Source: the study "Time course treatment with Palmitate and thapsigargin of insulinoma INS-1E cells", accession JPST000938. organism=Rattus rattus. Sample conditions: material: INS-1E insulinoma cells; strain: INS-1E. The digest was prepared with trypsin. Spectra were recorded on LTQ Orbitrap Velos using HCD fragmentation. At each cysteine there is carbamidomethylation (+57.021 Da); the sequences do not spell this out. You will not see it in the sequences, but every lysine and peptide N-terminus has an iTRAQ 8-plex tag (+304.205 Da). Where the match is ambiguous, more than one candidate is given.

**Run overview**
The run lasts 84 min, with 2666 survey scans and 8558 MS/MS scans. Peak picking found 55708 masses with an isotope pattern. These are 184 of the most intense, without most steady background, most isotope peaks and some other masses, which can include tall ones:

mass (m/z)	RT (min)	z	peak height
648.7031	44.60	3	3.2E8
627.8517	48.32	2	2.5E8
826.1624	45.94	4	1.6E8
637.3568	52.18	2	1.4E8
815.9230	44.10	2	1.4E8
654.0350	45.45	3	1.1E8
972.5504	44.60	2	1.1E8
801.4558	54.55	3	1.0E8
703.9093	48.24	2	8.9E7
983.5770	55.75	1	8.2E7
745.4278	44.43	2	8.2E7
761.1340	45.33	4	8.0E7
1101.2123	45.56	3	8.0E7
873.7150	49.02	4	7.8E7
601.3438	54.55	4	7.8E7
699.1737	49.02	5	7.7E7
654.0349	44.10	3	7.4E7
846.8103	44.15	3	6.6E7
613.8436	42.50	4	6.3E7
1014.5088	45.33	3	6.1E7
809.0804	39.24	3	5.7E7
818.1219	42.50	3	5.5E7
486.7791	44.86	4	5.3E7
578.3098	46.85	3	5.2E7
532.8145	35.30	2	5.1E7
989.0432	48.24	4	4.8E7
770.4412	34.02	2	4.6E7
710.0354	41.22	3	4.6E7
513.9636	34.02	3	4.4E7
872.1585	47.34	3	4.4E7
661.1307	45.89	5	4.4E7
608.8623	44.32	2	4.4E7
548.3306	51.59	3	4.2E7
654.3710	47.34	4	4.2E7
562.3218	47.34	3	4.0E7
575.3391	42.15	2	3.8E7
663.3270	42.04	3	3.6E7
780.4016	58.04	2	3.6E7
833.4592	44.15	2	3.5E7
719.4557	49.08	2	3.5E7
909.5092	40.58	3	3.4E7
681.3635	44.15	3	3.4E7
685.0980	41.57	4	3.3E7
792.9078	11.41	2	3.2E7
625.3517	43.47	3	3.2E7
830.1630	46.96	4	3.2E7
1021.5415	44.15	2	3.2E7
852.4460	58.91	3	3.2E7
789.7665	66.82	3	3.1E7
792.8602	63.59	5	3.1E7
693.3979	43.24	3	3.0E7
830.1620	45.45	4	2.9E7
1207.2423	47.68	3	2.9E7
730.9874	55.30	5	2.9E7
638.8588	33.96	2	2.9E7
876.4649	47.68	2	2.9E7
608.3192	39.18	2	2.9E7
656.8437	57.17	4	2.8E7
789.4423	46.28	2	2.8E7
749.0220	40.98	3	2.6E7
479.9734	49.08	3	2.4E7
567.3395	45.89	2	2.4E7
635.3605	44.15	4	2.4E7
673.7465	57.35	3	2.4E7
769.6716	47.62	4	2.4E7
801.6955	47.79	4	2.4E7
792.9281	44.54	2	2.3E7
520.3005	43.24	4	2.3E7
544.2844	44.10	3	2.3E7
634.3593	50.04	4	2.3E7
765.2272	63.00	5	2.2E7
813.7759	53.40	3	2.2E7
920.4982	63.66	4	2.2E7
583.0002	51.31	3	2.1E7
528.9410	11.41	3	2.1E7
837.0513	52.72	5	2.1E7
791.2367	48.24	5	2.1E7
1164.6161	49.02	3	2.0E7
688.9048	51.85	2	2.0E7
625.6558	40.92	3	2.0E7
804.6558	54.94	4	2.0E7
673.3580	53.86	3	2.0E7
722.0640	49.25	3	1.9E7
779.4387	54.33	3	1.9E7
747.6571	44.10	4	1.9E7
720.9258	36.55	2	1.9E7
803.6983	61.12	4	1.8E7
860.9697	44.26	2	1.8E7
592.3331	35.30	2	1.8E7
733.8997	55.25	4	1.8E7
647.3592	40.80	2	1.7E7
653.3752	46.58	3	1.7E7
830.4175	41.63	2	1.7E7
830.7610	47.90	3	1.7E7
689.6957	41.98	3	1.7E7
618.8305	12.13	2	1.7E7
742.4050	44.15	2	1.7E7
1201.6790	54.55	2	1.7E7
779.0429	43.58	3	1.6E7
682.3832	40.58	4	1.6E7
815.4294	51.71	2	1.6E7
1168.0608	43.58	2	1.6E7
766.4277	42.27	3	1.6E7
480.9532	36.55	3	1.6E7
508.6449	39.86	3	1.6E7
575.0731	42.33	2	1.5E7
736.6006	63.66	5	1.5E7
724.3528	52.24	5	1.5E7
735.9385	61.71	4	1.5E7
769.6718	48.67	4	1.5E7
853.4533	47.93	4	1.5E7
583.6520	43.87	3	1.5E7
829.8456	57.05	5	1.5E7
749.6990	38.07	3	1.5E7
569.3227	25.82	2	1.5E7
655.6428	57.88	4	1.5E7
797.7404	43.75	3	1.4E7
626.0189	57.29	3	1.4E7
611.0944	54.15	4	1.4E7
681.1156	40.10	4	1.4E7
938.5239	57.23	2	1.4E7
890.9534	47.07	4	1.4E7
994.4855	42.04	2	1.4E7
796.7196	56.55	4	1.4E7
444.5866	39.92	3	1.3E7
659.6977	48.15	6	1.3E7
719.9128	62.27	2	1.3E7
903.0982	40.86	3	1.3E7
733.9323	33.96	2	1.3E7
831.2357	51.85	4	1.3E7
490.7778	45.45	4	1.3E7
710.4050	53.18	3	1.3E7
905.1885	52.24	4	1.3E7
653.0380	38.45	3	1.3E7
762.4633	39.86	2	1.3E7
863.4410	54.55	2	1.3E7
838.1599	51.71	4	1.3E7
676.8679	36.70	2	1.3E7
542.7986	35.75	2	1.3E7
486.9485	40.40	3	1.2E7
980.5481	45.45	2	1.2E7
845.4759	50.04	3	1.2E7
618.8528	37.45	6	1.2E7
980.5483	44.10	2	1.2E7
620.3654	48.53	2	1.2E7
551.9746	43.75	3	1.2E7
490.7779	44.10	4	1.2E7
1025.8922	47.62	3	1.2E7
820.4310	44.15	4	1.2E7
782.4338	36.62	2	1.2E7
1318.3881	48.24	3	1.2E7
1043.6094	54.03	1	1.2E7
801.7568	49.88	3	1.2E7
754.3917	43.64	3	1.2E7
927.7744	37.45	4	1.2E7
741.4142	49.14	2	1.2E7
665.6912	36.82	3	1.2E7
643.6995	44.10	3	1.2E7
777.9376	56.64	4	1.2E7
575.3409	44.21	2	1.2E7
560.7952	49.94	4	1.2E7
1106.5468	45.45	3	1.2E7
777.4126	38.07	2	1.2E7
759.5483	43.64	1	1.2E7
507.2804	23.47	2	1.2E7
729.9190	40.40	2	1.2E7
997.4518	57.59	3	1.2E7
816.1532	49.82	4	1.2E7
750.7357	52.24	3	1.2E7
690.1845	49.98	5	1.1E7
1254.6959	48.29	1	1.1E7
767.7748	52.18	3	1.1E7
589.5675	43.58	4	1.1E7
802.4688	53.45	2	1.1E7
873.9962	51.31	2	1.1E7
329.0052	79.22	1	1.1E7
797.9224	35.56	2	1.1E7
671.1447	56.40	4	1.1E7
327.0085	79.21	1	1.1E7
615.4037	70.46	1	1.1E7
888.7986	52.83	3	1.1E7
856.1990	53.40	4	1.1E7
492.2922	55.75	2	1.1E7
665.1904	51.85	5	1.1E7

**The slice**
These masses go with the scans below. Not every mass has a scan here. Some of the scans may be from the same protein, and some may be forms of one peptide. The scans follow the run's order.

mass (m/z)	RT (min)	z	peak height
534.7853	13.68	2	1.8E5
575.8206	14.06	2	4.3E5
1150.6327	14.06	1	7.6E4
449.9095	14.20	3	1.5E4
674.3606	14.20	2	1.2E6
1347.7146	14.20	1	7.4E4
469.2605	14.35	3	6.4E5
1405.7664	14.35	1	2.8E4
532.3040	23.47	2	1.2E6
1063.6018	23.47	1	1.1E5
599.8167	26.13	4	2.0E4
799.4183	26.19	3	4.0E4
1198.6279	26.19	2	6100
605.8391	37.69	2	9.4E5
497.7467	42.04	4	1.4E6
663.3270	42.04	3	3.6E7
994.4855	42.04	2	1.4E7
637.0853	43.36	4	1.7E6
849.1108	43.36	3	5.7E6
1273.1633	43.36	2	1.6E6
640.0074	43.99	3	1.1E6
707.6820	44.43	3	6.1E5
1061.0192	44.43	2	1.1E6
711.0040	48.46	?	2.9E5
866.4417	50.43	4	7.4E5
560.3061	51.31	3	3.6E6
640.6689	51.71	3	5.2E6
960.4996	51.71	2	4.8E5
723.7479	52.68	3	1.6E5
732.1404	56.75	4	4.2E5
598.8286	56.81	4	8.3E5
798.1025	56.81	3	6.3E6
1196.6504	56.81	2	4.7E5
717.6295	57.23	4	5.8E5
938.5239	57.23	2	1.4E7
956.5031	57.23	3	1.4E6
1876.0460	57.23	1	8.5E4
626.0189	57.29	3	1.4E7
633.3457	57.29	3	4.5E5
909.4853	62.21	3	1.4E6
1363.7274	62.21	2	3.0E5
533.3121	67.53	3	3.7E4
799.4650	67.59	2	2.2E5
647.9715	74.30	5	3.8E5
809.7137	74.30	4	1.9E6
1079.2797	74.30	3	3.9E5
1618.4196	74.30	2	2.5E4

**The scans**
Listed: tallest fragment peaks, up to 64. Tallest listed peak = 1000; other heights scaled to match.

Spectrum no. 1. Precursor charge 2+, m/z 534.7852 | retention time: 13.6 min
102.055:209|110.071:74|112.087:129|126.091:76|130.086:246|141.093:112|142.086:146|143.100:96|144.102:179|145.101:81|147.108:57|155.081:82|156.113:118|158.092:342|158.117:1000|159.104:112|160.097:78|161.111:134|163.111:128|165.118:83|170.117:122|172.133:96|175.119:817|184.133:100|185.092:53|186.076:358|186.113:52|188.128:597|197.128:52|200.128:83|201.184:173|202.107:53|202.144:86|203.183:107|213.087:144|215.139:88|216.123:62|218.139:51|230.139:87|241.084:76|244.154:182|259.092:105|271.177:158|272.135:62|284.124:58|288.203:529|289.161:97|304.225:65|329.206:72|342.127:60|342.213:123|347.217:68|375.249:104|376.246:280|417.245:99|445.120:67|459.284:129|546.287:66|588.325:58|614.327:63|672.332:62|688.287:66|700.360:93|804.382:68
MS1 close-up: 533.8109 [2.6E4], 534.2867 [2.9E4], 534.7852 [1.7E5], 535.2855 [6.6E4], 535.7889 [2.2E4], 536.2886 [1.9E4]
Matched peaks: nothing assigned
Peptide call: no peptide assigned

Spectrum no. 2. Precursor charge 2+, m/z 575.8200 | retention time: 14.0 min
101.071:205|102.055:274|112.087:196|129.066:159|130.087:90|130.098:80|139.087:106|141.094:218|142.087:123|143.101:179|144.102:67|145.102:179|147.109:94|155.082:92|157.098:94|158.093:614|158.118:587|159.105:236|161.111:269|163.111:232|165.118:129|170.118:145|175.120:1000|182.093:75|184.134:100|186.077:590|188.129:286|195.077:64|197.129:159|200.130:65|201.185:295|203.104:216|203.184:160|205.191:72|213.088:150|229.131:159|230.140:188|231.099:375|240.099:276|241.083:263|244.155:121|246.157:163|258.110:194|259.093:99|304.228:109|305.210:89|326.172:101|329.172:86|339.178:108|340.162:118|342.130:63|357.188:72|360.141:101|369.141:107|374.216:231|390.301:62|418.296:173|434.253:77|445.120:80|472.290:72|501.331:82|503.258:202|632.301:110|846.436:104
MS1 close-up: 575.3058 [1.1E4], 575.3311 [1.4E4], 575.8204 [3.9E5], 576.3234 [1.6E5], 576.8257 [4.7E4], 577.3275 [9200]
Matched peaks:
- Q immonium, 101.071
- E immonium, 102.055
- R-NH3 immonium, 112.087
- y1-NH3, 158.093
- y1, 175.120
- y2-NH3, 229.131
- y2, 246.157
- cleaved tag, 305.210
- internal TEE-H2O, 342.130
- y3-NH3, 357.188
- internal TEE, 360.141
- y3, 374.216
- a1, 390.301
- b1, 418.296
- b2-H2O, 501.331
- y4, 503.258
- y5, 632.301
Peptide call: ITEEQAR
Probability correct: 99%
Protein: Disks large homolog 4 (Dlg4, P31016, Rattus norvegicus)

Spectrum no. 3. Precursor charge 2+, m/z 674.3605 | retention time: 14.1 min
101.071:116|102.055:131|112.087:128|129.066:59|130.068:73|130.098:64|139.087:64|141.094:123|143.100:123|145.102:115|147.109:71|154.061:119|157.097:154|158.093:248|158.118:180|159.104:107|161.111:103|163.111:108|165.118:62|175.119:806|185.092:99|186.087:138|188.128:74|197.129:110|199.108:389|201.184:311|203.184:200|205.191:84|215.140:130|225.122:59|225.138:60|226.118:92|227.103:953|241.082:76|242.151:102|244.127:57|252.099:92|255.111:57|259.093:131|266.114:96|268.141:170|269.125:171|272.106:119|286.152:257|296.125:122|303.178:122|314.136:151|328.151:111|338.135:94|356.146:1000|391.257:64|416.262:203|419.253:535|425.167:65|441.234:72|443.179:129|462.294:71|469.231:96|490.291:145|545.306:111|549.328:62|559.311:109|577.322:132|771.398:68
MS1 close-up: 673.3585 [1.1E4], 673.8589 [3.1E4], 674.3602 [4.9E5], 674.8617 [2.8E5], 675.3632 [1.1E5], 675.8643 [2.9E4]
Matched peaks:
- Q immonium, 101.071
- E immonium, 102.055
- R-NH3 immonium, 112.087
- y1-NH3, 158.093
- y1, 175.119
- y2-NH3, 286.152
- internal SPE-H2O, 296.125
- y2, 303.178
- internal SPE, 314.136
- internal PEE-H2O, 338.135
- internal PEE, 356.146
- a1, 391.257
- y3, 416.262
- b1, 419.253
- internal SPEE, 443.179
- a2, 462.294
- internal PEEI, 469.231
- b2, 490.291
- y4, 545.306
- a3, 549.328
- b3-H2O, 559.311
- b3, 577.322
- y6, 771.398
Peptide call: NASPEEIQR
Probability correct: 99%
Protein: Nuclear RNA export factor 1 (Nxf1, O88984, Rattus norvegicus)

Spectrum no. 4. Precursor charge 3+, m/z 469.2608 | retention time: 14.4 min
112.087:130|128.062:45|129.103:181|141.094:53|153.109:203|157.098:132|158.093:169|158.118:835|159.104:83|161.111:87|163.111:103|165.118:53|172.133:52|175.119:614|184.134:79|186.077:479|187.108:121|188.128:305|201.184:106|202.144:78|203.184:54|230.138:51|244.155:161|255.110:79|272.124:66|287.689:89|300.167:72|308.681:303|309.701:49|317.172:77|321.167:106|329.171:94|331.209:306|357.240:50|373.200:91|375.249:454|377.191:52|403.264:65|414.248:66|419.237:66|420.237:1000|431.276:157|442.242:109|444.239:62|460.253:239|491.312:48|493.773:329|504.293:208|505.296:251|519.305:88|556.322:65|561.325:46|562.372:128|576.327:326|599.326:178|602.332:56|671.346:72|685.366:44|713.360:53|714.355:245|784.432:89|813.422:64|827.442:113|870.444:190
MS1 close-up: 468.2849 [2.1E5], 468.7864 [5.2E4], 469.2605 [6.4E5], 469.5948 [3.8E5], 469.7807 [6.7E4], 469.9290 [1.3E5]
Matched peaks:
- R-NH3 immonium, 112.087
- internal VG-CO, 129.103
- internal VG, 157.098
- y1-NH3, 158.093
- y1, 175.119
- internal GVD, 272.124
- y5-NH3²⁺, 300.167
- y5²⁺, 308.681
- y3, 331.209
- b1, 420.237
- y4-H2O, 442.242
- y8²⁺, 444.239
- y4, 460.253
- a2, 491.312
- y9²⁺, 493.773
- b2, 519.305
- b3, 576.327
- y5-NH3, 599.326
- y6-NH3, 714.355
- y7-NH3, 813.422
- y8-NH3, 870.444
Peptide call: DVGVDREGVR
Probability correct: 95%
Protein: Queuosine 5'-phosphate N-glycosylase/hydrolase (Qng1, A6KAK3, Rattus norvegicus)

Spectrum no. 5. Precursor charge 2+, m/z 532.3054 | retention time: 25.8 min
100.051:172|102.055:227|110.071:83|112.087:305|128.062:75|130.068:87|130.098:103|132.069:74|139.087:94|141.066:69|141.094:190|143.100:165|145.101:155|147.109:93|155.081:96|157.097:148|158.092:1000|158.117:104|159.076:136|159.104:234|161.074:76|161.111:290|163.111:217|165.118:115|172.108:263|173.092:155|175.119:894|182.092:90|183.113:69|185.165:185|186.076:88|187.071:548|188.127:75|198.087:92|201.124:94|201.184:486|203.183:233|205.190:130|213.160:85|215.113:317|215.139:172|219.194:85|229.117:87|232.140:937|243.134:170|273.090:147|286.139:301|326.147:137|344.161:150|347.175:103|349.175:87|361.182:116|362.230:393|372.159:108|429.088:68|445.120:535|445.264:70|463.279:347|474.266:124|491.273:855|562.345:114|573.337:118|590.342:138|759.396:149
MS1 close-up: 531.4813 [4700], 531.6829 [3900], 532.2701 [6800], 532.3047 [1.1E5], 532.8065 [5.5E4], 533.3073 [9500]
Matched peaks:
- E immonium, 102.055
- R-NH3 immonium, 112.087
- y1-NH3, 158.092
- internal EG-CO, 159.076
- y1, 175.119
- internal VL-CO, 185.165
- internal EG, 187.071
- internal EV-CO, 201.124
- internal VL, 213.160
- y2-NH3, 215.113
- internal LE-CO, 215.139
- internal EV, 229.117
- y2, 232.140
- internal LE, 243.134
- y3-NH3, 344.161
- y3, 361.182
- b1, 362.230
- a2, 463.279
- y4, 474.266
- b2, 491.273
- a3, 562.345
- y5, 573.337
- b3, 590.342
Peptide call: GEVLEGR
Probability correct: 90%
Protein: 2-oxoglutarate and iron-dependent oxygenase domain-containing protein 3 (Ogfod3, Q5M843, Rattus norvegicus)

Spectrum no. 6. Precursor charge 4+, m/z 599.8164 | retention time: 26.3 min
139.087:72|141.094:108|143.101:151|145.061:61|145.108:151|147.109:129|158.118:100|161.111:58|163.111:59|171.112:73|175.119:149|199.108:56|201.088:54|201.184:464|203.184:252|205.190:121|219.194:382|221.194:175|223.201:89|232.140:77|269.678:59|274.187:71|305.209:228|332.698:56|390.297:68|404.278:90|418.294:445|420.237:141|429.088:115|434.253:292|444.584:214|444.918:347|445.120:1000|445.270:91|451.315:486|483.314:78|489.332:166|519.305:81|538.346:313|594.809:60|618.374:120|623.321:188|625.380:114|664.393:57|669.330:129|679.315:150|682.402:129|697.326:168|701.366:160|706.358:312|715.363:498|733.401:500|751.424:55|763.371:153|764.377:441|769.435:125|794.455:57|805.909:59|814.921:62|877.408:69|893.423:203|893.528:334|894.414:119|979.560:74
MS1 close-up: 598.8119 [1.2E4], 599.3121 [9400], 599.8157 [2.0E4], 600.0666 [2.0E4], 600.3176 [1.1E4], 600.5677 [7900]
Matched peaks:
- y2²⁺, 269.678
- cleaved tag, 305.209
- y4-H2O²⁺, 332.698
- a1, 390.297
- b1, 418.294
- y1, 451.315
- b2, 489.332
- y2, 538.346
- b8²⁺, 594.809
- b3, 618.374
- b9²⁺, 623.321
- y3, 625.380
- y4-H2O, 664.393
- y4, 682.402
- b11-H2O²⁺, 706.358
- b11²⁺, 715.363
- b4, 733.401
- y5-H2O, 751.424
- y5, 769.435
Peptide call: IAEDPSRDGPSPTSGSSK
Probability correct: 99%
Protein: Ryanodine receptor 2 (Ryr2, B0LPN4, Rattus norvegicus)

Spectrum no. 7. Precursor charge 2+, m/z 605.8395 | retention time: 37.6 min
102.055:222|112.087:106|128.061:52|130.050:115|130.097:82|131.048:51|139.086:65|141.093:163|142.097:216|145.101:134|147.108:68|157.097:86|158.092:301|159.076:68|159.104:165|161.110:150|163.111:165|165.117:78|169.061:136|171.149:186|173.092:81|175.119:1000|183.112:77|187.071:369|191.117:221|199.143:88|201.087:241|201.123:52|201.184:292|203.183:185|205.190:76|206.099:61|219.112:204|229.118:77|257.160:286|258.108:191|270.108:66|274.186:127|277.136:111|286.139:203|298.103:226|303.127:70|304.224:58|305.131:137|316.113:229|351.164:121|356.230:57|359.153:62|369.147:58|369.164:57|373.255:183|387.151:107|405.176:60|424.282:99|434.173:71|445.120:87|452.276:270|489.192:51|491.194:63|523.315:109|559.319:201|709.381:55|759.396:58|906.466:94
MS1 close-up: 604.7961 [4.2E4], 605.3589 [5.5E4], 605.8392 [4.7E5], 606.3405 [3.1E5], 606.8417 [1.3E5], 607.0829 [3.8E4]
Matched peaks:
- E immonium, 102.055
- R-NH3 immonium, 112.087
- y1-NH3, 158.092
- y1, 175.119
- y2-NH3, 257.160
- internal AEG, 258.108
- y2, 274.186
- internal GEV, 286.139
- internal EGE-H2O, 298.103
- internal EGE, 316.113
- y3-NH3, 356.230
- y3, 373.255
- internal AEGE, 387.151
- a1, 424.282
- b1, 452.276
- b2, 523.315
- y5, 559.319
- b4, 709.381
- y7, 759.396
Peptide call: FAEGEVVR
Probability correct: 99%
Protein: Delta(14)-sterol reductase LBR (Lbr, A6JGK3, Rattus norvegicus)

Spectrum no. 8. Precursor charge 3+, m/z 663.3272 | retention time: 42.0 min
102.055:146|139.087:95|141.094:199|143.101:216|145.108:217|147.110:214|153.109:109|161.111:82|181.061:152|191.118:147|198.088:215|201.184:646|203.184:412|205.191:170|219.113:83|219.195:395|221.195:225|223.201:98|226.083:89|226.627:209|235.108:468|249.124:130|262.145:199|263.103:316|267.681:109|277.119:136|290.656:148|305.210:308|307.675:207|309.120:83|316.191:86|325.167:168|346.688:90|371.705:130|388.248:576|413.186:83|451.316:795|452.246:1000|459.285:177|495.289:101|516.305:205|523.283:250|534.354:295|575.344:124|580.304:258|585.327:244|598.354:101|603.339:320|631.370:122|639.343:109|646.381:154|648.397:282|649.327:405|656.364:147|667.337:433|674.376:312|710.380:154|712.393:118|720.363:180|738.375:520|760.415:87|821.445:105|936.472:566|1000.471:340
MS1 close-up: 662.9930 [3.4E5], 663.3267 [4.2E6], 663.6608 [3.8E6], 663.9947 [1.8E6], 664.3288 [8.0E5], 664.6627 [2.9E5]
Matched peaks:
- E immonium, 102.055
- cleaved tag, 305.210
- y1, 451.316
- b1, 452.246
- b2-CH4SO, 459.285
- a2, 495.289
- b3-CH4SO, 516.305
- b2, 523.283
- y2-CH4SO, 534.354
- b3, 580.304
- y2, 598.354
- b4-CH4SO, 603.339
- a4, 639.343
- y3-CH4SO, 648.397
- b4-H2O, 649.327
- b4, 667.337
- b5-CH4SO, 674.376
- a5, 710.380
- y3, 712.393
- b5-H2O, 720.363
- b5, 738.375
- b6-CH4SO, 821.445
- b7-CH4SO, 936.472
- b7, 1000.471
Peptide call: M[+15.9949]AGSAFDFENM[+15.9949]K
Probability correct: 99%
Protein: Rab GDP dissociation inhibitor alpha (Gdi1, P50398, Rattus norvegicus)

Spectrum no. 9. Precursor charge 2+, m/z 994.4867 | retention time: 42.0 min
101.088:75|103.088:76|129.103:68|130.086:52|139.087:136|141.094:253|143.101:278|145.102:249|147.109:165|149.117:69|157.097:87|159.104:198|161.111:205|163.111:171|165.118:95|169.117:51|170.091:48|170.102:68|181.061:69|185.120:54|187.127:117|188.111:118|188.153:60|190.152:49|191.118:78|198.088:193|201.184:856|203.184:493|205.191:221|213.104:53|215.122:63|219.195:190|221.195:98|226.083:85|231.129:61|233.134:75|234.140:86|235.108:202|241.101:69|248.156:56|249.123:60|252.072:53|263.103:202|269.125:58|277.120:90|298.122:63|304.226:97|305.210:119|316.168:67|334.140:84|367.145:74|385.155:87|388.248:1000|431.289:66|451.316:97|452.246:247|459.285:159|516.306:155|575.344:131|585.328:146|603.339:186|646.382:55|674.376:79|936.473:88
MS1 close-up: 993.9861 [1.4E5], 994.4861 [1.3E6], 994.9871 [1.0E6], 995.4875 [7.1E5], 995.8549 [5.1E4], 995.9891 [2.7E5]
Matched peaks:
- cleaved tag, 305.210
- y1, 451.316
- b1, 452.246
- b2-CH4SO, 459.285
- b3-CH4SO, 516.306
- b4-CH4SO, 603.339
- b5-CH4SO, 674.376
- b7-CH4SO, 936.473
Peptide call: M[+15.9949]AGSAFDFENM[+15.9949]K
Probability correct: 60%
Competing matches: something else (40%)
Protein: Rab GDP dissociation inhibitor alpha (Gdi1, P50398, Rattus norvegicus), if the peptide is right

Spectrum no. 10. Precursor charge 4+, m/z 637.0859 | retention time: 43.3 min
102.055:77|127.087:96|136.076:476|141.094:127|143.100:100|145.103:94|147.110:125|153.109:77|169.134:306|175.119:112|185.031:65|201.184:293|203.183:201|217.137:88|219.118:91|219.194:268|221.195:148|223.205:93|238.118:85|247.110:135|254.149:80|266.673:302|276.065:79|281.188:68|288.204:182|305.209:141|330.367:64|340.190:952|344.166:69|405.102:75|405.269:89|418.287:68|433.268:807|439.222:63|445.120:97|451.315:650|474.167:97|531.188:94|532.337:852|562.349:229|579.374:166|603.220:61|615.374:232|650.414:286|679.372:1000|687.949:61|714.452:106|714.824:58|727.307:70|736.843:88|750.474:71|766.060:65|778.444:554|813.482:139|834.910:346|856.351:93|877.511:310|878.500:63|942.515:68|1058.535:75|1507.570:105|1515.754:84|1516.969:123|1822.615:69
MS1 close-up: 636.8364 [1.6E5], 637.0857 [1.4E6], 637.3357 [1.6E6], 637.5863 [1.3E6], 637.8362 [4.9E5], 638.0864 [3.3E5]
Matched peaks:
- E immonium, 102.055
- Y immonium, 136.076
- internal VM[+15.9949]-CO, 219.118
- internal VM[+15.9949], 247.110
- internal PVG, 254.149
- internal CD, 276.065
- cleaved tag, 305.209
- internal CDE, 405.102
- b1, 433.268
- y1, 451.315
- internal PTCD, 474.167
- b2, 532.337
- y2-NH3, 562.349
- y2, 579.374
- b3-CH4SO, 615.374
- y3, 650.414
- b3, 679.372
- b4-CH4SO, 714.452
- y10²⁺, 736.843
- b4, 778.444
- y12²⁺, 834.910
- b5, 877.511
- b5 isotope, 878.500
- y5, 942.515
Peptide call: QVM[+15.9949]VVPVGPTCDEYAQK
Probability correct: 99%
Protein: Threonine--tRNA ligase 1, cytoplasmic (Tars1, Q5XHY5, Rattus norvegicus)

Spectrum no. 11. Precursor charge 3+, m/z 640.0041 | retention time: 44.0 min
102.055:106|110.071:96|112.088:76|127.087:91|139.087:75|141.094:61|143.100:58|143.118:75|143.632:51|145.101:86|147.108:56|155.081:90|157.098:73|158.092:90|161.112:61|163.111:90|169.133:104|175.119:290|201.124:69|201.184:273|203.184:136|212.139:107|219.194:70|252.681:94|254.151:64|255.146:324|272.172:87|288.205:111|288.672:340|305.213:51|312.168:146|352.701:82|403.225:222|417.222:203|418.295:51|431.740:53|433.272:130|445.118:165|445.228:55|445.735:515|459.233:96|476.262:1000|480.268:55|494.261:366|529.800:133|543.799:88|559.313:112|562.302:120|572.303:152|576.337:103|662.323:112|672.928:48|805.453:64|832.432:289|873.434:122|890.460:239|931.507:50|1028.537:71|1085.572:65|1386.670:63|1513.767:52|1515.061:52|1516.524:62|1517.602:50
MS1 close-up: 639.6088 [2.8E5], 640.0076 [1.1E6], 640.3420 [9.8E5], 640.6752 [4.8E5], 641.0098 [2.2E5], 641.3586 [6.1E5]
Matched peaks:
- E immonium, 102.055
- R-NH3 immonium, 112.088
- internal GP-CO, 127.087
- internal GP, 155.081
- internal VG, 157.098
- y1-NH3, 158.092
- y1, 175.119
- internal GPV, 254.151
- y2-NH3, 255.146
- y2, 272.172
- b2²⁺, 288.672
- cleaved tag, 305.213
- y3-NH3, 312.168
- b3²⁺, 352.701
- b4²⁺, 417.222
- b5²⁺, 445.735
- y4-NH3, 459.233
- y4, 476.262
- b6²⁺, 494.261
- b7²⁺, 543.799
- b2-NH3, 559.313
- b8²⁺, 572.303
- b2, 576.337
- y6, 662.323
- y8, 832.432
- b5-NH3, 873.434
- b5, 890.460
- y9, 931.507
- y10, 1028.537
- y11, 1085.572
Peptide call: RDQEGPVGLADFGPR
Probability correct: 99%
Protein: Carbohydrate-responsive element-binding protein (Mlxipl, Q8VIP2, Rattus norvegicus)

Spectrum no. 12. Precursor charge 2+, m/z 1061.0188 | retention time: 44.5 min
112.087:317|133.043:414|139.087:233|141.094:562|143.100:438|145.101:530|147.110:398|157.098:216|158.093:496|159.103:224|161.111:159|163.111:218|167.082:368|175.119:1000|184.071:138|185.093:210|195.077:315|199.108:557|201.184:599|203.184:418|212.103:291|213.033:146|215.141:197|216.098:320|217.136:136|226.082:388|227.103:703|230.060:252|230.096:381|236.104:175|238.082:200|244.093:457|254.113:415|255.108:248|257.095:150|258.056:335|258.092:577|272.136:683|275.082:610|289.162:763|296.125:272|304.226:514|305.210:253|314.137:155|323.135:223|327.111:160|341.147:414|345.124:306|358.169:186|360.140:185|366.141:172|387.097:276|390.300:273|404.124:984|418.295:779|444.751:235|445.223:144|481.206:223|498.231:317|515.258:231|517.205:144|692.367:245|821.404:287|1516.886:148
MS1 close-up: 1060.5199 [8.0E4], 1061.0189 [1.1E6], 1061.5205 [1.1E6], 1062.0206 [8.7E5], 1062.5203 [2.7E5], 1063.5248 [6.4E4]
Matched peaks:
- R-NH3 immonium, 112.087
- C(cam) immonium, 133.043
- y1-NH3, 158.093
- y1, 175.119
- y2-NH3, 272.136
- y2, 289.162
- internal SPE-H2O, 296.125
- cleaved tag, 305.210
- internal SPE, 314.137
- internal PEN-H2O, 323.135
- internal PCS-H2O, 327.111
- internal PEN, 341.147
- internal PCS, 345.124
- a1, 390.300
- internal CNE, 404.124
- b1, 418.295
- y4-NH3, 498.231
- y4, 515.258
- internal CNEI, 517.205
- b3, 692.367
- b4, 821.404
Peptide call: ICNEILTNPCSPENR
Probability correct: 90%
Protein: Non-SMC condensin I complex, subunit G (Ncapg, D3ZD72, Rattus norvegicus)

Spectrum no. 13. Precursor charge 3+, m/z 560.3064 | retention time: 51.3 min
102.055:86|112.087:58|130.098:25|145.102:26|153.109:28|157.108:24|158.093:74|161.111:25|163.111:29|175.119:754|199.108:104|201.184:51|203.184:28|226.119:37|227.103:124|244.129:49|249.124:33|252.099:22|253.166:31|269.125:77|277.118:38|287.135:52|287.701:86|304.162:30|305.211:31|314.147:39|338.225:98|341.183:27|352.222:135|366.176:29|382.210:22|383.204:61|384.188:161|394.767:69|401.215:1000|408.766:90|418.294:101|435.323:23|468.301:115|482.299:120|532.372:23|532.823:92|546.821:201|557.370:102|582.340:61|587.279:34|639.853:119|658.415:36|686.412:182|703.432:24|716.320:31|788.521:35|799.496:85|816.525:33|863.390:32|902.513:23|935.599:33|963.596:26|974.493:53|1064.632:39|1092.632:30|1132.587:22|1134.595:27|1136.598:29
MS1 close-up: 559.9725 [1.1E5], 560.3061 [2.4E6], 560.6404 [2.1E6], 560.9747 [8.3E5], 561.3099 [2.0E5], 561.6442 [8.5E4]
Matched peaks:
- E immonium, 102.055
- R-NH3 immonium, 112.087
- y1-H2O, 157.108
- y1-NH3, 158.093
- y1, 175.119
- internal PE-CO, 199.108
- internal PE, 227.103
- internal FE-CO, 249.124
- internal FE, 277.118
- y2-NH3, 287.135
- b2²⁺, 287.701
- y2, 304.162
- cleaved tag, 305.211
- b3²⁺, 352.222
- y3-H2O, 383.204
- y3-NH3, 384.188
- y3, 401.215
- b4²⁺, 408.766
- b1, 418.294
- b5²⁺, 482.299
- b6²⁺, 546.821
- b2-NH3, 557.370
- b7²⁺, 582.340
- y5, 587.279
- b8²⁺, 639.853
- b3-NH3, 686.412
- y6, 716.320
- a4, 788.521
- b4-NH3, 799.496
- b4, 816.525
- y7, 863.390
- a5, 935.599
- b5, 963.596
- a6, 1064.632
- b6, 1092.632
Peptide call: LRELFEADPER
Probability correct: 99%
Protein: Glucose-6-phosphate isomerase (Gpi, Q6P6V0, Rattus norvegicus)

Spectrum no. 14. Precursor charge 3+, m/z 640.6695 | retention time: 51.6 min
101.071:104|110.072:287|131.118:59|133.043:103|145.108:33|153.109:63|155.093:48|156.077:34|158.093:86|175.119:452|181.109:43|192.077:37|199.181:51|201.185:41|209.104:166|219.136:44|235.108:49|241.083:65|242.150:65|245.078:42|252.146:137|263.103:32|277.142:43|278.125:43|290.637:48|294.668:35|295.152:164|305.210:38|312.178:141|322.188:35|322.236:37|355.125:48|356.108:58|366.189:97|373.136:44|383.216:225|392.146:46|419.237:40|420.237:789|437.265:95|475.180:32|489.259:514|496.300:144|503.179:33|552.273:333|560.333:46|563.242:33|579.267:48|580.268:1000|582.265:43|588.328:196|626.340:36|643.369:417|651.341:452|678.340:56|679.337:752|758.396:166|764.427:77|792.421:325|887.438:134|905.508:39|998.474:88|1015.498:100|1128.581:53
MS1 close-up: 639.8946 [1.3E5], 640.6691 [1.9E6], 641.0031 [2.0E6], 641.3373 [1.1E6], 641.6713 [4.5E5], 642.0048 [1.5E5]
Matched peaks:
- Q immonium, 101.071
- H immonium, 110.072
- C(cam) immonium, 133.043
- y1-NH3, 158.093
- y1, 175.119
- internal AH-CO, 181.109
- internal AH, 209.104
- internal DF-CO, 235.108
- internal LQ, 242.150
- internal ED, 245.078
- internal DF, 263.103
- y2-NH3, 295.152
- cleaved tag, 305.210
- y2, 312.178
- y5²⁺, 322.188
- internal QED-H2O, 355.125
- y3-NH3, 366.189
- internal QED, 373.136
- y3, 383.216
- internal EDF, 392.146
- b1, 420.237
- y4, 496.300
- a2, 552.273
- b2, 580.268
- y5-NH3, 626.340
- y5, 643.369
- a3, 651.341
- b3, 679.337
- y6, 758.396
- a4, 764.427
- b4, 792.421
- y7, 887.438
- b5, 905.508
- y8-NH3, 998.474
- y8, 1015.498
- y9, 1128.581
Peptide call: DCVLLQEDFLAHR
Probability correct: 99%
Protein: RIKEN cDNA 2510039O18 gene like (2510039O18Rikl, A0A8I5ZM35, Rattus norvegicus)

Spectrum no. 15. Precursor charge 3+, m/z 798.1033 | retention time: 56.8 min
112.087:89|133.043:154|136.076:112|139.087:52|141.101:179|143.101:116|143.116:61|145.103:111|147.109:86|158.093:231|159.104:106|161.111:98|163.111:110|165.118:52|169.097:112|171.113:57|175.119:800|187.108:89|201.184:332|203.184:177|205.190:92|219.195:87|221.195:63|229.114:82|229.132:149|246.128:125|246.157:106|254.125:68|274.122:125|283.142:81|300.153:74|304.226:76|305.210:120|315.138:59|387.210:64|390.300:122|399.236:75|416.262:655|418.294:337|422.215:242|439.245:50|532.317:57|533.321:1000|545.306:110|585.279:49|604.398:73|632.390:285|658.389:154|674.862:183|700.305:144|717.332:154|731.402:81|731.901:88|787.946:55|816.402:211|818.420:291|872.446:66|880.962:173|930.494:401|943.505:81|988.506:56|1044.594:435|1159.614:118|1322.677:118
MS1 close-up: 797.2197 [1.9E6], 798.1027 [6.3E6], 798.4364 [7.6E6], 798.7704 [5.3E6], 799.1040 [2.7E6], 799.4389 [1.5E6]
Matched peaks:
- R-NH3 immonium, 112.087
- C(cam) immonium, 133.043
- Y immonium, 136.076
- internal PA-CO, 141.101
- internal GL-CO, 143.116
- y1-NH3, 158.093
- internal PA, 169.097
- internal GL, 171.113
- y1, 175.119
- internal DL, 229.114
- y2-NH3, 229.132
- internal LC-CO, 246.128
- y2, 246.157
- internal LC, 274.122
- internal PAN, 283.142
- internal LEG, 300.153
- cleaved tag, 305.210
- internal LLC, 387.210
- a1, 390.300
- y4-NH3, 399.236
- y4, 416.262
- b1, 418.294
- internal PANR, 439.245
- b2, 533.321
- y5, 545.306
- a3, 604.398
- b3, 632.390
- y6, 658.389
- b9²⁺, 674.862
- internal PANRYD, 717.332
- b10²⁺, 731.402
- b10²⁺ isotope, 731.901
- b11²⁺, 787.946
- y7, 818.420
- y15-NH3²⁺, 872.446
- y15²⁺, 880.962
- y16²⁺, 930.494
- y9, 1044.594
- y10, 1159.614
- y11, 1322.677
Peptide call: IDVPANRYDLLCLEGLAR
Probability correct: 99%
Protein: Phenylalanine--tRNA ligase beta subunit (Farsb, Q68FT7, Rattus norvegicus)

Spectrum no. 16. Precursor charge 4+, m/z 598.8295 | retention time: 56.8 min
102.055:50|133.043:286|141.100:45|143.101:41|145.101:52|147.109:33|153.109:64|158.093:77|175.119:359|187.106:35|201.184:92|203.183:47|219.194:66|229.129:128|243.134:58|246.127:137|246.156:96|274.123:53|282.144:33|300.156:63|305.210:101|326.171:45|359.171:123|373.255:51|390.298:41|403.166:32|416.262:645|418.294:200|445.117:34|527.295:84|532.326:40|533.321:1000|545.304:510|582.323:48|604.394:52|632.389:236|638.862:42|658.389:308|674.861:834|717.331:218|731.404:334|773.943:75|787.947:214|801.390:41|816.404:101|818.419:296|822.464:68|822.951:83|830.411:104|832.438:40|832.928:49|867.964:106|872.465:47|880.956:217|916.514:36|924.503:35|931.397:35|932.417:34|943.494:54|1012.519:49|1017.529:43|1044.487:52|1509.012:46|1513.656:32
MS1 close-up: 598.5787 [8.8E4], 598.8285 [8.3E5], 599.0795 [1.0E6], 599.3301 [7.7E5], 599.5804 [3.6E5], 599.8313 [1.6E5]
The same neutral mass as scan 15, in a different charge state and at about the same time. Shared peaks include that scan's b11²⁺, y1, y2, y4, y5, y6, y7 and y15²⁺.
Matched peaks:
- E immonium, 102.055
- C(cam) immonium, 133.043
- y1-NH3, 158.093
- y1, 175.119
- y2-NH3, 229.129
- internal LE, 243.134
- internal LC-CO, 246.127
- y2, 246.156
- internal LC, 274.123
- internal LEG-H2O, 282.144
- internal LEG, 300.156
- cleaved tag, 305.210
- a1, 390.298
- internal CLE, 403.166
- y4, 416.262
- b1, 418.294
- y5-H2O, 527.295
- b2, 533.321
- y5, 545.304
- a3, 604.394
- b3, 632.389
- y6, 658.389
- b9²⁺, 674.861
- internal PANRYD, 717.331
- b10²⁺, 731.404
- b11²⁺, 787.947
- y7-NH3, 801.390
- y7, 818.419
- y14²⁺, 832.438
- y14²⁺ isotope, 832.928
- b12²⁺, 867.964
- y15²⁺, 880.956
- b13²⁺, 924.503
- b15²⁺, 1017.529
Peptide call: IDVPANRYDLLCLEGLAR
Probability correct: 99%
Protein: Phenylalanine--tRNA ligase beta subunit (Farsb, Q68FT7, Rattus norvegicus)

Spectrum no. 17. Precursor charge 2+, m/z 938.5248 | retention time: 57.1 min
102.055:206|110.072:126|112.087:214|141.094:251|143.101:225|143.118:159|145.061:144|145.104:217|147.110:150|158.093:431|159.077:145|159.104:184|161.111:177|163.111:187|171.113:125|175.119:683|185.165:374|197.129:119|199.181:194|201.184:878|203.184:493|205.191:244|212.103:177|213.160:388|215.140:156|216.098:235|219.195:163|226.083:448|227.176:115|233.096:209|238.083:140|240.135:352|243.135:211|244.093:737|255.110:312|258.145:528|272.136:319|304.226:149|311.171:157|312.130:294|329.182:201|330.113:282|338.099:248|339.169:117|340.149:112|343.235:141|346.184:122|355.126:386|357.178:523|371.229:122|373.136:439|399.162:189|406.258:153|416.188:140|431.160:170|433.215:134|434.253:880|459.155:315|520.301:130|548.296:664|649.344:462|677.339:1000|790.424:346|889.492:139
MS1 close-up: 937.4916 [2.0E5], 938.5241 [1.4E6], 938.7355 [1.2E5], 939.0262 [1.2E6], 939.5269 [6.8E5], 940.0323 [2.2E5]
Matched peaks:
- E immonium, 102.055
- R-NH3 immonium, 112.087
- y1-NH3, 158.093
- y1, 175.119
- internal ASG, 216.098
- internal LSG-H2O, 240.135
- internal LSG, 258.145
- y2-NH3, 272.136
- internal SGLA, 329.182
- internal NEI-H2O, 339.169
- y3, 346.184
- internal NEI, 357.178
- internal LLSG, 371.229
- a1, 406.258
- y4-NH3, 416.188
- y4, 433.215
- b1, 434.253
- a2, 520.301
- b2, 548.296
- a3, 649.344
- b3, 677.339
- b4, 790.424
- b5, 889.492
Peptide call: ENEIVLLSGLASGNR
Probability correct: 99%
Protein: A-kinase anchor protein SPHKAP (Sphkap, P0C6C0, Rattus norvegicus)

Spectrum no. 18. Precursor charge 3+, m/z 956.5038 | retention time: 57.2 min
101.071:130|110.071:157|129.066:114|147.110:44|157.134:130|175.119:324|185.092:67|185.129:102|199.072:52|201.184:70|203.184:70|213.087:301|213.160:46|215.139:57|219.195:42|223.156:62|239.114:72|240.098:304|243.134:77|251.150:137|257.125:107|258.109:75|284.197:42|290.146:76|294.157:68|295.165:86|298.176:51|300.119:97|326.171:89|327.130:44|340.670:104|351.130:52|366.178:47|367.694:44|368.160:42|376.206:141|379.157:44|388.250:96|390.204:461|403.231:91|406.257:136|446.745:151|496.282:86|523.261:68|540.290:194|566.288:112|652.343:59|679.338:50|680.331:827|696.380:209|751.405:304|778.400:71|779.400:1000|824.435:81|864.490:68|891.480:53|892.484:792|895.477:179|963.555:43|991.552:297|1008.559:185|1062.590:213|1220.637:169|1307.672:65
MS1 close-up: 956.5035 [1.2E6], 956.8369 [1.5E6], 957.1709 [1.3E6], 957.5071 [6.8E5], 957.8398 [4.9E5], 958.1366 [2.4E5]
Matched peaks:
- Q immonium, 101.071
- H immonium, 110.071
- internal AL-CO, 157.134
- y1, 175.119
- internal SP, 185.092
- internal AL, 185.129
- internal PD, 213.087
- internal VL, 213.160
- internal LE-CO, 215.139
- internal HL-CO, 223.156
- internal EQ-H2O, 240.098
- internal LE, 243.134
- internal HL, 251.150
- internal QQ, 257.125
- internal EQ, 258.109
- internal LVA, 284.197
- y2, 290.146
- internal GVH, 294.157
- internal SPD, 300.119
- internal PDI, 326.171
- internal HLD, 366.178
- y3, 403.231
- b1, 406.257
- y4-NH3, 523.261
- y4, 540.290
- b2, 566.288
- a3, 652.343
- b3, 680.331
- y6, 696.380
- a4, 751.405
- b4, 779.400
- y7, 824.435
- a5, 864.490
- b5, 892.484
- y8, 895.477
- a6, 963.555
- b6, 991.552
- y9, 1008.559
- b7, 1062.590
- y11, 1220.637
- y12, 1307.672
Peptide call: TCNVLVALEQQSPDIAQGVHLDR
Probability correct: 99%
Protein: S-adenosylmethionine synthase isoform type-2 (Mat2a, P18298, Rattus norvegicus)

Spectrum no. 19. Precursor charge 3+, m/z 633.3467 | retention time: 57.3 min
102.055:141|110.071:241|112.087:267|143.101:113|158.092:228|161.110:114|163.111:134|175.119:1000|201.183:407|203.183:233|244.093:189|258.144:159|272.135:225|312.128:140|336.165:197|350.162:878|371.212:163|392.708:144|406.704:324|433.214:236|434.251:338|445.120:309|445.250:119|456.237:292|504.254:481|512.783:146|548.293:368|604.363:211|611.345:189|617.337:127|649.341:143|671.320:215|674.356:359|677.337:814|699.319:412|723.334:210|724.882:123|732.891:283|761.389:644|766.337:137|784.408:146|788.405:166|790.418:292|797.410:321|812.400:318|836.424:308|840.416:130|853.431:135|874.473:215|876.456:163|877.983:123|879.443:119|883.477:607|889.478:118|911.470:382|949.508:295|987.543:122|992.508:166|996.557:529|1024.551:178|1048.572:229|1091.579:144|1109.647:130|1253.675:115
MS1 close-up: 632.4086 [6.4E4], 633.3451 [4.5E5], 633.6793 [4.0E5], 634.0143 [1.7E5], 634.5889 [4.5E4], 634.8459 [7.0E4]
Compared with scan 17, the neutral mass is about 21.98 Da heavier. Recurring here: scan 17's b1, b2, y1 and y4. Shifted by that mass: that scan's b3 to 699.319, b4 to 812.400, b5 to 911.470.
Matched peaks:
- E immonium, 102.055
- R-NH3 immonium, 112.087
- y1-NH3, 158.092
- y1, 175.119
- internal LSG, 258.144
- y2-NH3, 272.135
- y4, 433.214
- b1, 434.251
- y5, 504.254
- b2, 548.293
- y6, 617.337
- a3, 671.320
- y7, 674.356
- b3, 699.319
- y14²⁺, 732.891
- y8, 761.389
- a4, 784.408
- b4, 812.400
- y9, 874.473
- a5, 883.477
- b5, 911.470
- precursor²⁺, 949.508
- y10, 987.543
- a6, 996.557
- b6, 1024.551
Peptide call: ENEIVLLSGLASGNR plus a sodium ion in place of a proton (+21.982 Da), site not determined
Probability correct: 90%
Protein: A-kinase anchor protein SPHKAP (Sphkap, P0C6C0, Rattus norvegicus)

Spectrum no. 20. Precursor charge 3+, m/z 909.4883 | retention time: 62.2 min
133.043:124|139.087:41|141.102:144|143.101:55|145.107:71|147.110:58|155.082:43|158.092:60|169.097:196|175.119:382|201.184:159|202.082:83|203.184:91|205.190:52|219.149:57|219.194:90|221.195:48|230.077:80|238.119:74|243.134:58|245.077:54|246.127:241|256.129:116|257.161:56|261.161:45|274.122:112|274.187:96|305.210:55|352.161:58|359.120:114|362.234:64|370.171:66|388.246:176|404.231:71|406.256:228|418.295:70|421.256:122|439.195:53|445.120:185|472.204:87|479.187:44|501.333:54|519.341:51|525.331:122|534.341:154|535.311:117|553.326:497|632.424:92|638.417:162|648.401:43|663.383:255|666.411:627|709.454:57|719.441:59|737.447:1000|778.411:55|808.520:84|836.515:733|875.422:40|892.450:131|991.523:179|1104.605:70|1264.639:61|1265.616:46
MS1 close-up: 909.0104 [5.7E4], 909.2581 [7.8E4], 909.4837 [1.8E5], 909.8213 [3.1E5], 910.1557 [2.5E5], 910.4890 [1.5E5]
Matched peaks:
- C(cam) immonium, 133.043
- internal PA-CO, 141.102
- y1-NH3, 158.092
- internal PA, 169.097
- y1, 175.119
- internal SN, 202.082
- internal ND, 230.077
- internal PAS-H2O, 238.119
- internal EL, 243.134
- internal DE, 245.077
- internal LC-CO, 246.127
- internal PAS, 256.129
- y2-NH3, 257.161
- internal FI, 261.161
- internal LC, 274.122
- y2, 274.187
- cleaved tag, 305.210
- internal NDE, 359.120
- internal PASN, 370.171
- y3-NH3, 404.231
- b1, 406.256
- y3, 421.256
- internal NDEL, 472.204
- a2, 525.331
- y4, 534.341
- b2-H2O, 535.311
- b2, 553.326
- a3, 638.417
- b3-H2O, 648.401
- y5, 663.383
- b3, 666.411
- a4, 709.454
- b4-H2O, 719.441
- b4, 737.447
- y6, 778.411
- a5, 808.520
- b5, 836.515
- y7-NH3, 875.422
- y7, 892.450
- y8, 991.523
- y9, 1104.605
- y10, 1264.639
Peptide call: TFIAVPASNSGLCIVNDELFVR
Probability correct: 99%
Protein: Nuclear RNA export factor 1 (Nxf1, O88984, Rattus norvegicus)

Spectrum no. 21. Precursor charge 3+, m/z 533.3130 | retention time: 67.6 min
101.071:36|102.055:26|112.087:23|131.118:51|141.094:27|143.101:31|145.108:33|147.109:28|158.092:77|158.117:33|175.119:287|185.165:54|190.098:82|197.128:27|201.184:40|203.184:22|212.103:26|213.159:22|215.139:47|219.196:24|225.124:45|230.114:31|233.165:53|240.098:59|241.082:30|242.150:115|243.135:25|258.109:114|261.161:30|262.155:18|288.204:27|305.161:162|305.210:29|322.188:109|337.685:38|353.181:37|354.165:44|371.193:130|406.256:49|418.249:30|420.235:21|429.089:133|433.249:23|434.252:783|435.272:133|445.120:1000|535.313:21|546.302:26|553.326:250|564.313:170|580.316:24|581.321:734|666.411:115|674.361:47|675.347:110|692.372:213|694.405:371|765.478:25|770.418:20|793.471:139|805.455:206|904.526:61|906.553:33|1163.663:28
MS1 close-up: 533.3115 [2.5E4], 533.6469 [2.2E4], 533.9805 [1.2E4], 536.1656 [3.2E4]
Matched peaks:
- Q immonium, 101.071
- E immonium, 102.055
- R-NH3 immonium, 112.087
- y1-NH3, 158.092
- y1, 175.119
- internal LV-CO, 185.165
- internal LV, 213.159
- internal EI-CO, 215.139
- internal EI-H2O, 225.124
- internal QE-CO, 230.114
- internal FL-CO, 233.165
- internal QE-H2O, 240.098
- internal LQ, 242.150
- internal EI, 243.135
- internal QE, 258.109
- internal FL, 261.161
- y2-NH3, 305.161
- cleaved tag, 305.210
- y2, 322.188
- y5-H2O²⁺, 337.685
- internal LQE-H2O, 353.181
- internal LQE, 371.193
- a1, 406.256
- y3-NH3, 418.249
- b1, 434.252
- y3, 435.272
- y4-H2O, 546.302
- a2, 553.326
- y4, 564.313
- b2, 581.321
- a3, 666.411
- y5-H2O, 674.361
- y5-NH3, 675.347
- y5, 692.372
- b3, 694.405
- a4, 765.478
- b4, 793.471
- y6, 805.455
- y7, 904.526
- b5, 906.553
- b7, 1163.663
Peptide call: EFLVLQEIFR
Probability correct: 99%
Protein: Calcium uptake protein 3, mitochondrial (Micu3, A0A8I6A2H6, Rattus norvegicus)

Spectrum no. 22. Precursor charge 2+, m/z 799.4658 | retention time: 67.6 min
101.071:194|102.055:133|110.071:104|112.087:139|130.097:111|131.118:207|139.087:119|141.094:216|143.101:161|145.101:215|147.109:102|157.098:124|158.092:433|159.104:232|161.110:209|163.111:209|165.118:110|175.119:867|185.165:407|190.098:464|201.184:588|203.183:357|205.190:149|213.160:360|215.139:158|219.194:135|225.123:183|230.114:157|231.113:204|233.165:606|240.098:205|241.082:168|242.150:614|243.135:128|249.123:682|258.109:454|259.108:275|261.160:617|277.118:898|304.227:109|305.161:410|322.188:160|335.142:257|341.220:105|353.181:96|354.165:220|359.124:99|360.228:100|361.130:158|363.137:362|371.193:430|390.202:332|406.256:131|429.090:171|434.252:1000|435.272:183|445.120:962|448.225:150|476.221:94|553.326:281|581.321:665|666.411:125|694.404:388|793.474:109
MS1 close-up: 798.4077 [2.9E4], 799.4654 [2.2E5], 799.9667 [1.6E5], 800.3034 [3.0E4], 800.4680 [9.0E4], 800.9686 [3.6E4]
The same neutral mass as scan 21, in a different charge state and at about the same time. The peaks in common include scan 21's b1, b2, b3, b4, y1, y2 and y3.
Matched peaks:
- Q immonium, 101.071
- E immonium, 102.055
- R-NH3 immonium, 112.087
- y1-NH3, 158.092
- y1, 175.119
- y2-NH3, 305.161
- y2, 322.188
- internal VLQ, 341.220
- internal LQE-H2O, 353.181
- internal FLV, 360.228
- internal LQE, 371.193
- internal EIF, 390.202
- a1, 406.256
- b1, 434.252
- y3, 435.272
- a2, 553.326
- b2, 581.321
- a3, 666.411
- b3, 694.404
- b4, 793.474
Peptide call: EFLVLQEIFR
Probability correct: 99%
Protein: Calcium uptake protein 3, mitochondrial (Micu3, A0A8I6A2H6, Rattus norvegicus)

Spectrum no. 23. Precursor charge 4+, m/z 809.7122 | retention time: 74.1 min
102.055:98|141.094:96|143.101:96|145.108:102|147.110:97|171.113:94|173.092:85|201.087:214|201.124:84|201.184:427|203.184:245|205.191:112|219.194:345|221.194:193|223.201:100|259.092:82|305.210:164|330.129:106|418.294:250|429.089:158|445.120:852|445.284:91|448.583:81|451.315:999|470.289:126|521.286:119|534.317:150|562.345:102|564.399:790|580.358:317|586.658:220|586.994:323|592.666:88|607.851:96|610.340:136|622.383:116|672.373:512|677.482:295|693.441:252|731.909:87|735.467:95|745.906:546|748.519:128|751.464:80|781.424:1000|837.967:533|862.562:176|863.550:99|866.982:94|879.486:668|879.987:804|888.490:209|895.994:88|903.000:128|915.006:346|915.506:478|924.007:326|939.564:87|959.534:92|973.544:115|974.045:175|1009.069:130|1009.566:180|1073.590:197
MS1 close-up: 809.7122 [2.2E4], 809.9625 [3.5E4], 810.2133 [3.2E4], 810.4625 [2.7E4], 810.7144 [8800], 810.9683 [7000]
Matched peaks:
- E immonium, 102.055
- internal AV, 171.113
- internal TA, 173.092
- internal AE, 201.087
- internal EE, 259.092
- cleaved tag, 305.210
- internal AEE, 330.129
- y1, 451.315
- b3²⁺, 470.289
- b4²⁺, 534.317
- y2, 564.399
- b5²⁺, 607.851
- b6²⁺, 672.373
- y3, 677.482
- b7²⁺, 745.906
- y4, 748.519
- b8²⁺, 781.424
- b9²⁺, 837.967
- y5, 862.562
- y5 isotope, 863.550
- b10-H2O²⁺, 879.486
- b10-NH3²⁺, 879.987
- b10²⁺, 888.490
- b11-H2O²⁺, 915.006
- b11-NH3²⁺, 915.506
- b11²⁺, 924.007
- b3, 939.564
- b12²⁺, 973.544
- b12²⁺ isotope, 974.045
- b13²⁺, 1009.069
- b13²⁺ isotope, 1009.566
- b14²⁺, 1073.590
Peptide call: SKDQFEFALTAVAEEVNAILK
Probability correct: 99%
Protein: Receptor-type tyrosine-protein phosphatase-like N (Ptprn, Q63259, Rattus norvegicus)

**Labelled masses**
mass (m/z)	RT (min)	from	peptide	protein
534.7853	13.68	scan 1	no label	-
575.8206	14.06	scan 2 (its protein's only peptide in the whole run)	ITEEQAR	Dlg4 (rests on one peptide)
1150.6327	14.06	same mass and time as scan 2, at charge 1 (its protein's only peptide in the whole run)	ITEEQAR	Dlg4 (rests on one peptide)
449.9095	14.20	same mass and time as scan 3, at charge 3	NASPEEIQR	Nxf1
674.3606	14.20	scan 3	NASPEEIQR	Nxf1
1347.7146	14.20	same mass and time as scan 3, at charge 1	NASPEEIQR	Nxf1
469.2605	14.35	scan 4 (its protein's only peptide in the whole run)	DVGVDREGVR	Qng1 (rests on one peptide)
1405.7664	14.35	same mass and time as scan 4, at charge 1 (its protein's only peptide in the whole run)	DVGVDREGVR	Qng1 (rests on one peptide)
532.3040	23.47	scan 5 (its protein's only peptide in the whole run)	GEVLEGR	Ogfod3 (rests on one peptide)
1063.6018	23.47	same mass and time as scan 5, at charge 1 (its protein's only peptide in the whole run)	GEVLEGR	Ogfod3 (rests on one peptide)
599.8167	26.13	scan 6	IAEDPSRDGPSPTSGSSK	Ryr2
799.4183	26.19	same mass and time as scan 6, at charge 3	IAEDPSRDGPSPTSGSSK	Ryr2
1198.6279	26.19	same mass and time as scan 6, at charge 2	IAEDPSRDGPSPTSGSSK	Ryr2
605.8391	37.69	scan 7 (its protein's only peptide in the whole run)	FAEGEVVR	Lbr (rests on one peptide)
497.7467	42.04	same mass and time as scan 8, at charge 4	M[+15.9949]AGSAFDFENM[+15.9949]K	Gdi1
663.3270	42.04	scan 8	M[+15.9949]AGSAFDFENM[+15.9949]K	Gdi1
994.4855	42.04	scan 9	M[+15.9949]AGSAFDFENM[+15.9949]K (uncertain)	Gdi1, if the peptide is right
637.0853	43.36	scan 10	QVM[+15.9949]VVPVGPTCDEYAQK	Tars1
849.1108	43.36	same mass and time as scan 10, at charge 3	QVM[+15.9949]VVPVGPTCDEYAQK	Tars1
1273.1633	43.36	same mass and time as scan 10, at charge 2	QVM[+15.9949]VVPVGPTCDEYAQK	Tars1
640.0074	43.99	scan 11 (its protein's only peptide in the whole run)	RDQEGPVGLADFGPR	Mlxipl (rests on one peptide)
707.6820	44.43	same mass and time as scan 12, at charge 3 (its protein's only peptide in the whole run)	ICNEILTNPCSPENR	Ncapg (rests on one peptide)
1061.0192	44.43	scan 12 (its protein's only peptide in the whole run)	ICNEILTNPCSPENR	Ncapg (rests on one peptide)
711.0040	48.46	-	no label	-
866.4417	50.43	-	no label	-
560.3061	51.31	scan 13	LRELFEADPER	Gpi
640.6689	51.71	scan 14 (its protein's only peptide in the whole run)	DCVLLQEDFLAHR	RIKEN cDNA 2510039O18 gene like (A0A8I5ZM35) (rests on one peptide)
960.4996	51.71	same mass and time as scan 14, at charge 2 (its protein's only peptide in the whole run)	DCVLLQEDFLAHR	RIKEN cDNA 2510039O18 gene like (A0A8I5ZM35) (rests on one peptide)
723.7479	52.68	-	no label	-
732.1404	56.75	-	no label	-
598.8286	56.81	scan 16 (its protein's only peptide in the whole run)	IDVPANRYDLLCLEGLAR	Farsb (rests on one peptide)
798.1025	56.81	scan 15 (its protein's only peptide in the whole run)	IDVPANRYDLLCLEGLAR	Farsb (rests on one peptide)
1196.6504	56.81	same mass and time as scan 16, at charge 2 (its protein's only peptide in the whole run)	IDVPANRYDLLCLEGLAR	Farsb (rests on one peptide)
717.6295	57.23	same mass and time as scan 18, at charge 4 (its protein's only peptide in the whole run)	TCNVLVALEQQSPDIAQGVHLDR	Mat2a (rests on one peptide)
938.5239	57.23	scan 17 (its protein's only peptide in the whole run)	ENEIVLLSGLASGNR	Sphkap (rests on one peptide)
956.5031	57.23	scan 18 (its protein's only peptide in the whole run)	TCNVLVALEQQSPDIAQGVHLDR	Mat2a (rests on one peptide)
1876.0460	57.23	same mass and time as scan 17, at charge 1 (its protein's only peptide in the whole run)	ENEIVLLSGLASGNR	Sphkap (rests on one peptide)
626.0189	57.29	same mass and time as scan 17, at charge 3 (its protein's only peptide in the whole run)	ENEIVLLSGLASGNR	Sphkap (rests on one peptide)
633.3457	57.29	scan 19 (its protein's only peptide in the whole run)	ENEIVLLSGLASGNR with a sodium ion in place of a proton (+21.982 Da); the site is not settled	Sphkap (rests on one peptide)
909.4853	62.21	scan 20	TFIAVPASNSGLCIVNDELFVR	Nxf1
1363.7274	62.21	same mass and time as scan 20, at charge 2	TFIAVPASNSGLCIVNDELFVR	Nxf1
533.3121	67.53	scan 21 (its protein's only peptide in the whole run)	EFLVLQEIFR	Micu3 (rests on one peptide)
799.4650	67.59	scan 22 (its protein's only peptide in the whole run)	EFLVLQEIFR	Micu3 (rests on one peptide)
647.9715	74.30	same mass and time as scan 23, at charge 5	SKDQFEFALTAVAEEVNAILK	Ptprn
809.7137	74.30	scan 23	SKDQFEFALTAVAEEVNAILK	Ptprn
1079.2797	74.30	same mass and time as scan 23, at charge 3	SKDQFEFALTAVAEEVNAILK	Ptprn
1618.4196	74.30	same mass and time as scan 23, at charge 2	SKDQFEFALTAVAEEVNAILK	Ptprn

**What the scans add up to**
- Scans 3 and 20: 2 peptides of Nuclear RNA export factor 1 (Nxf1, O88984, Rattus norvegicus). These scans cover residues 515-545 of its 618 residues.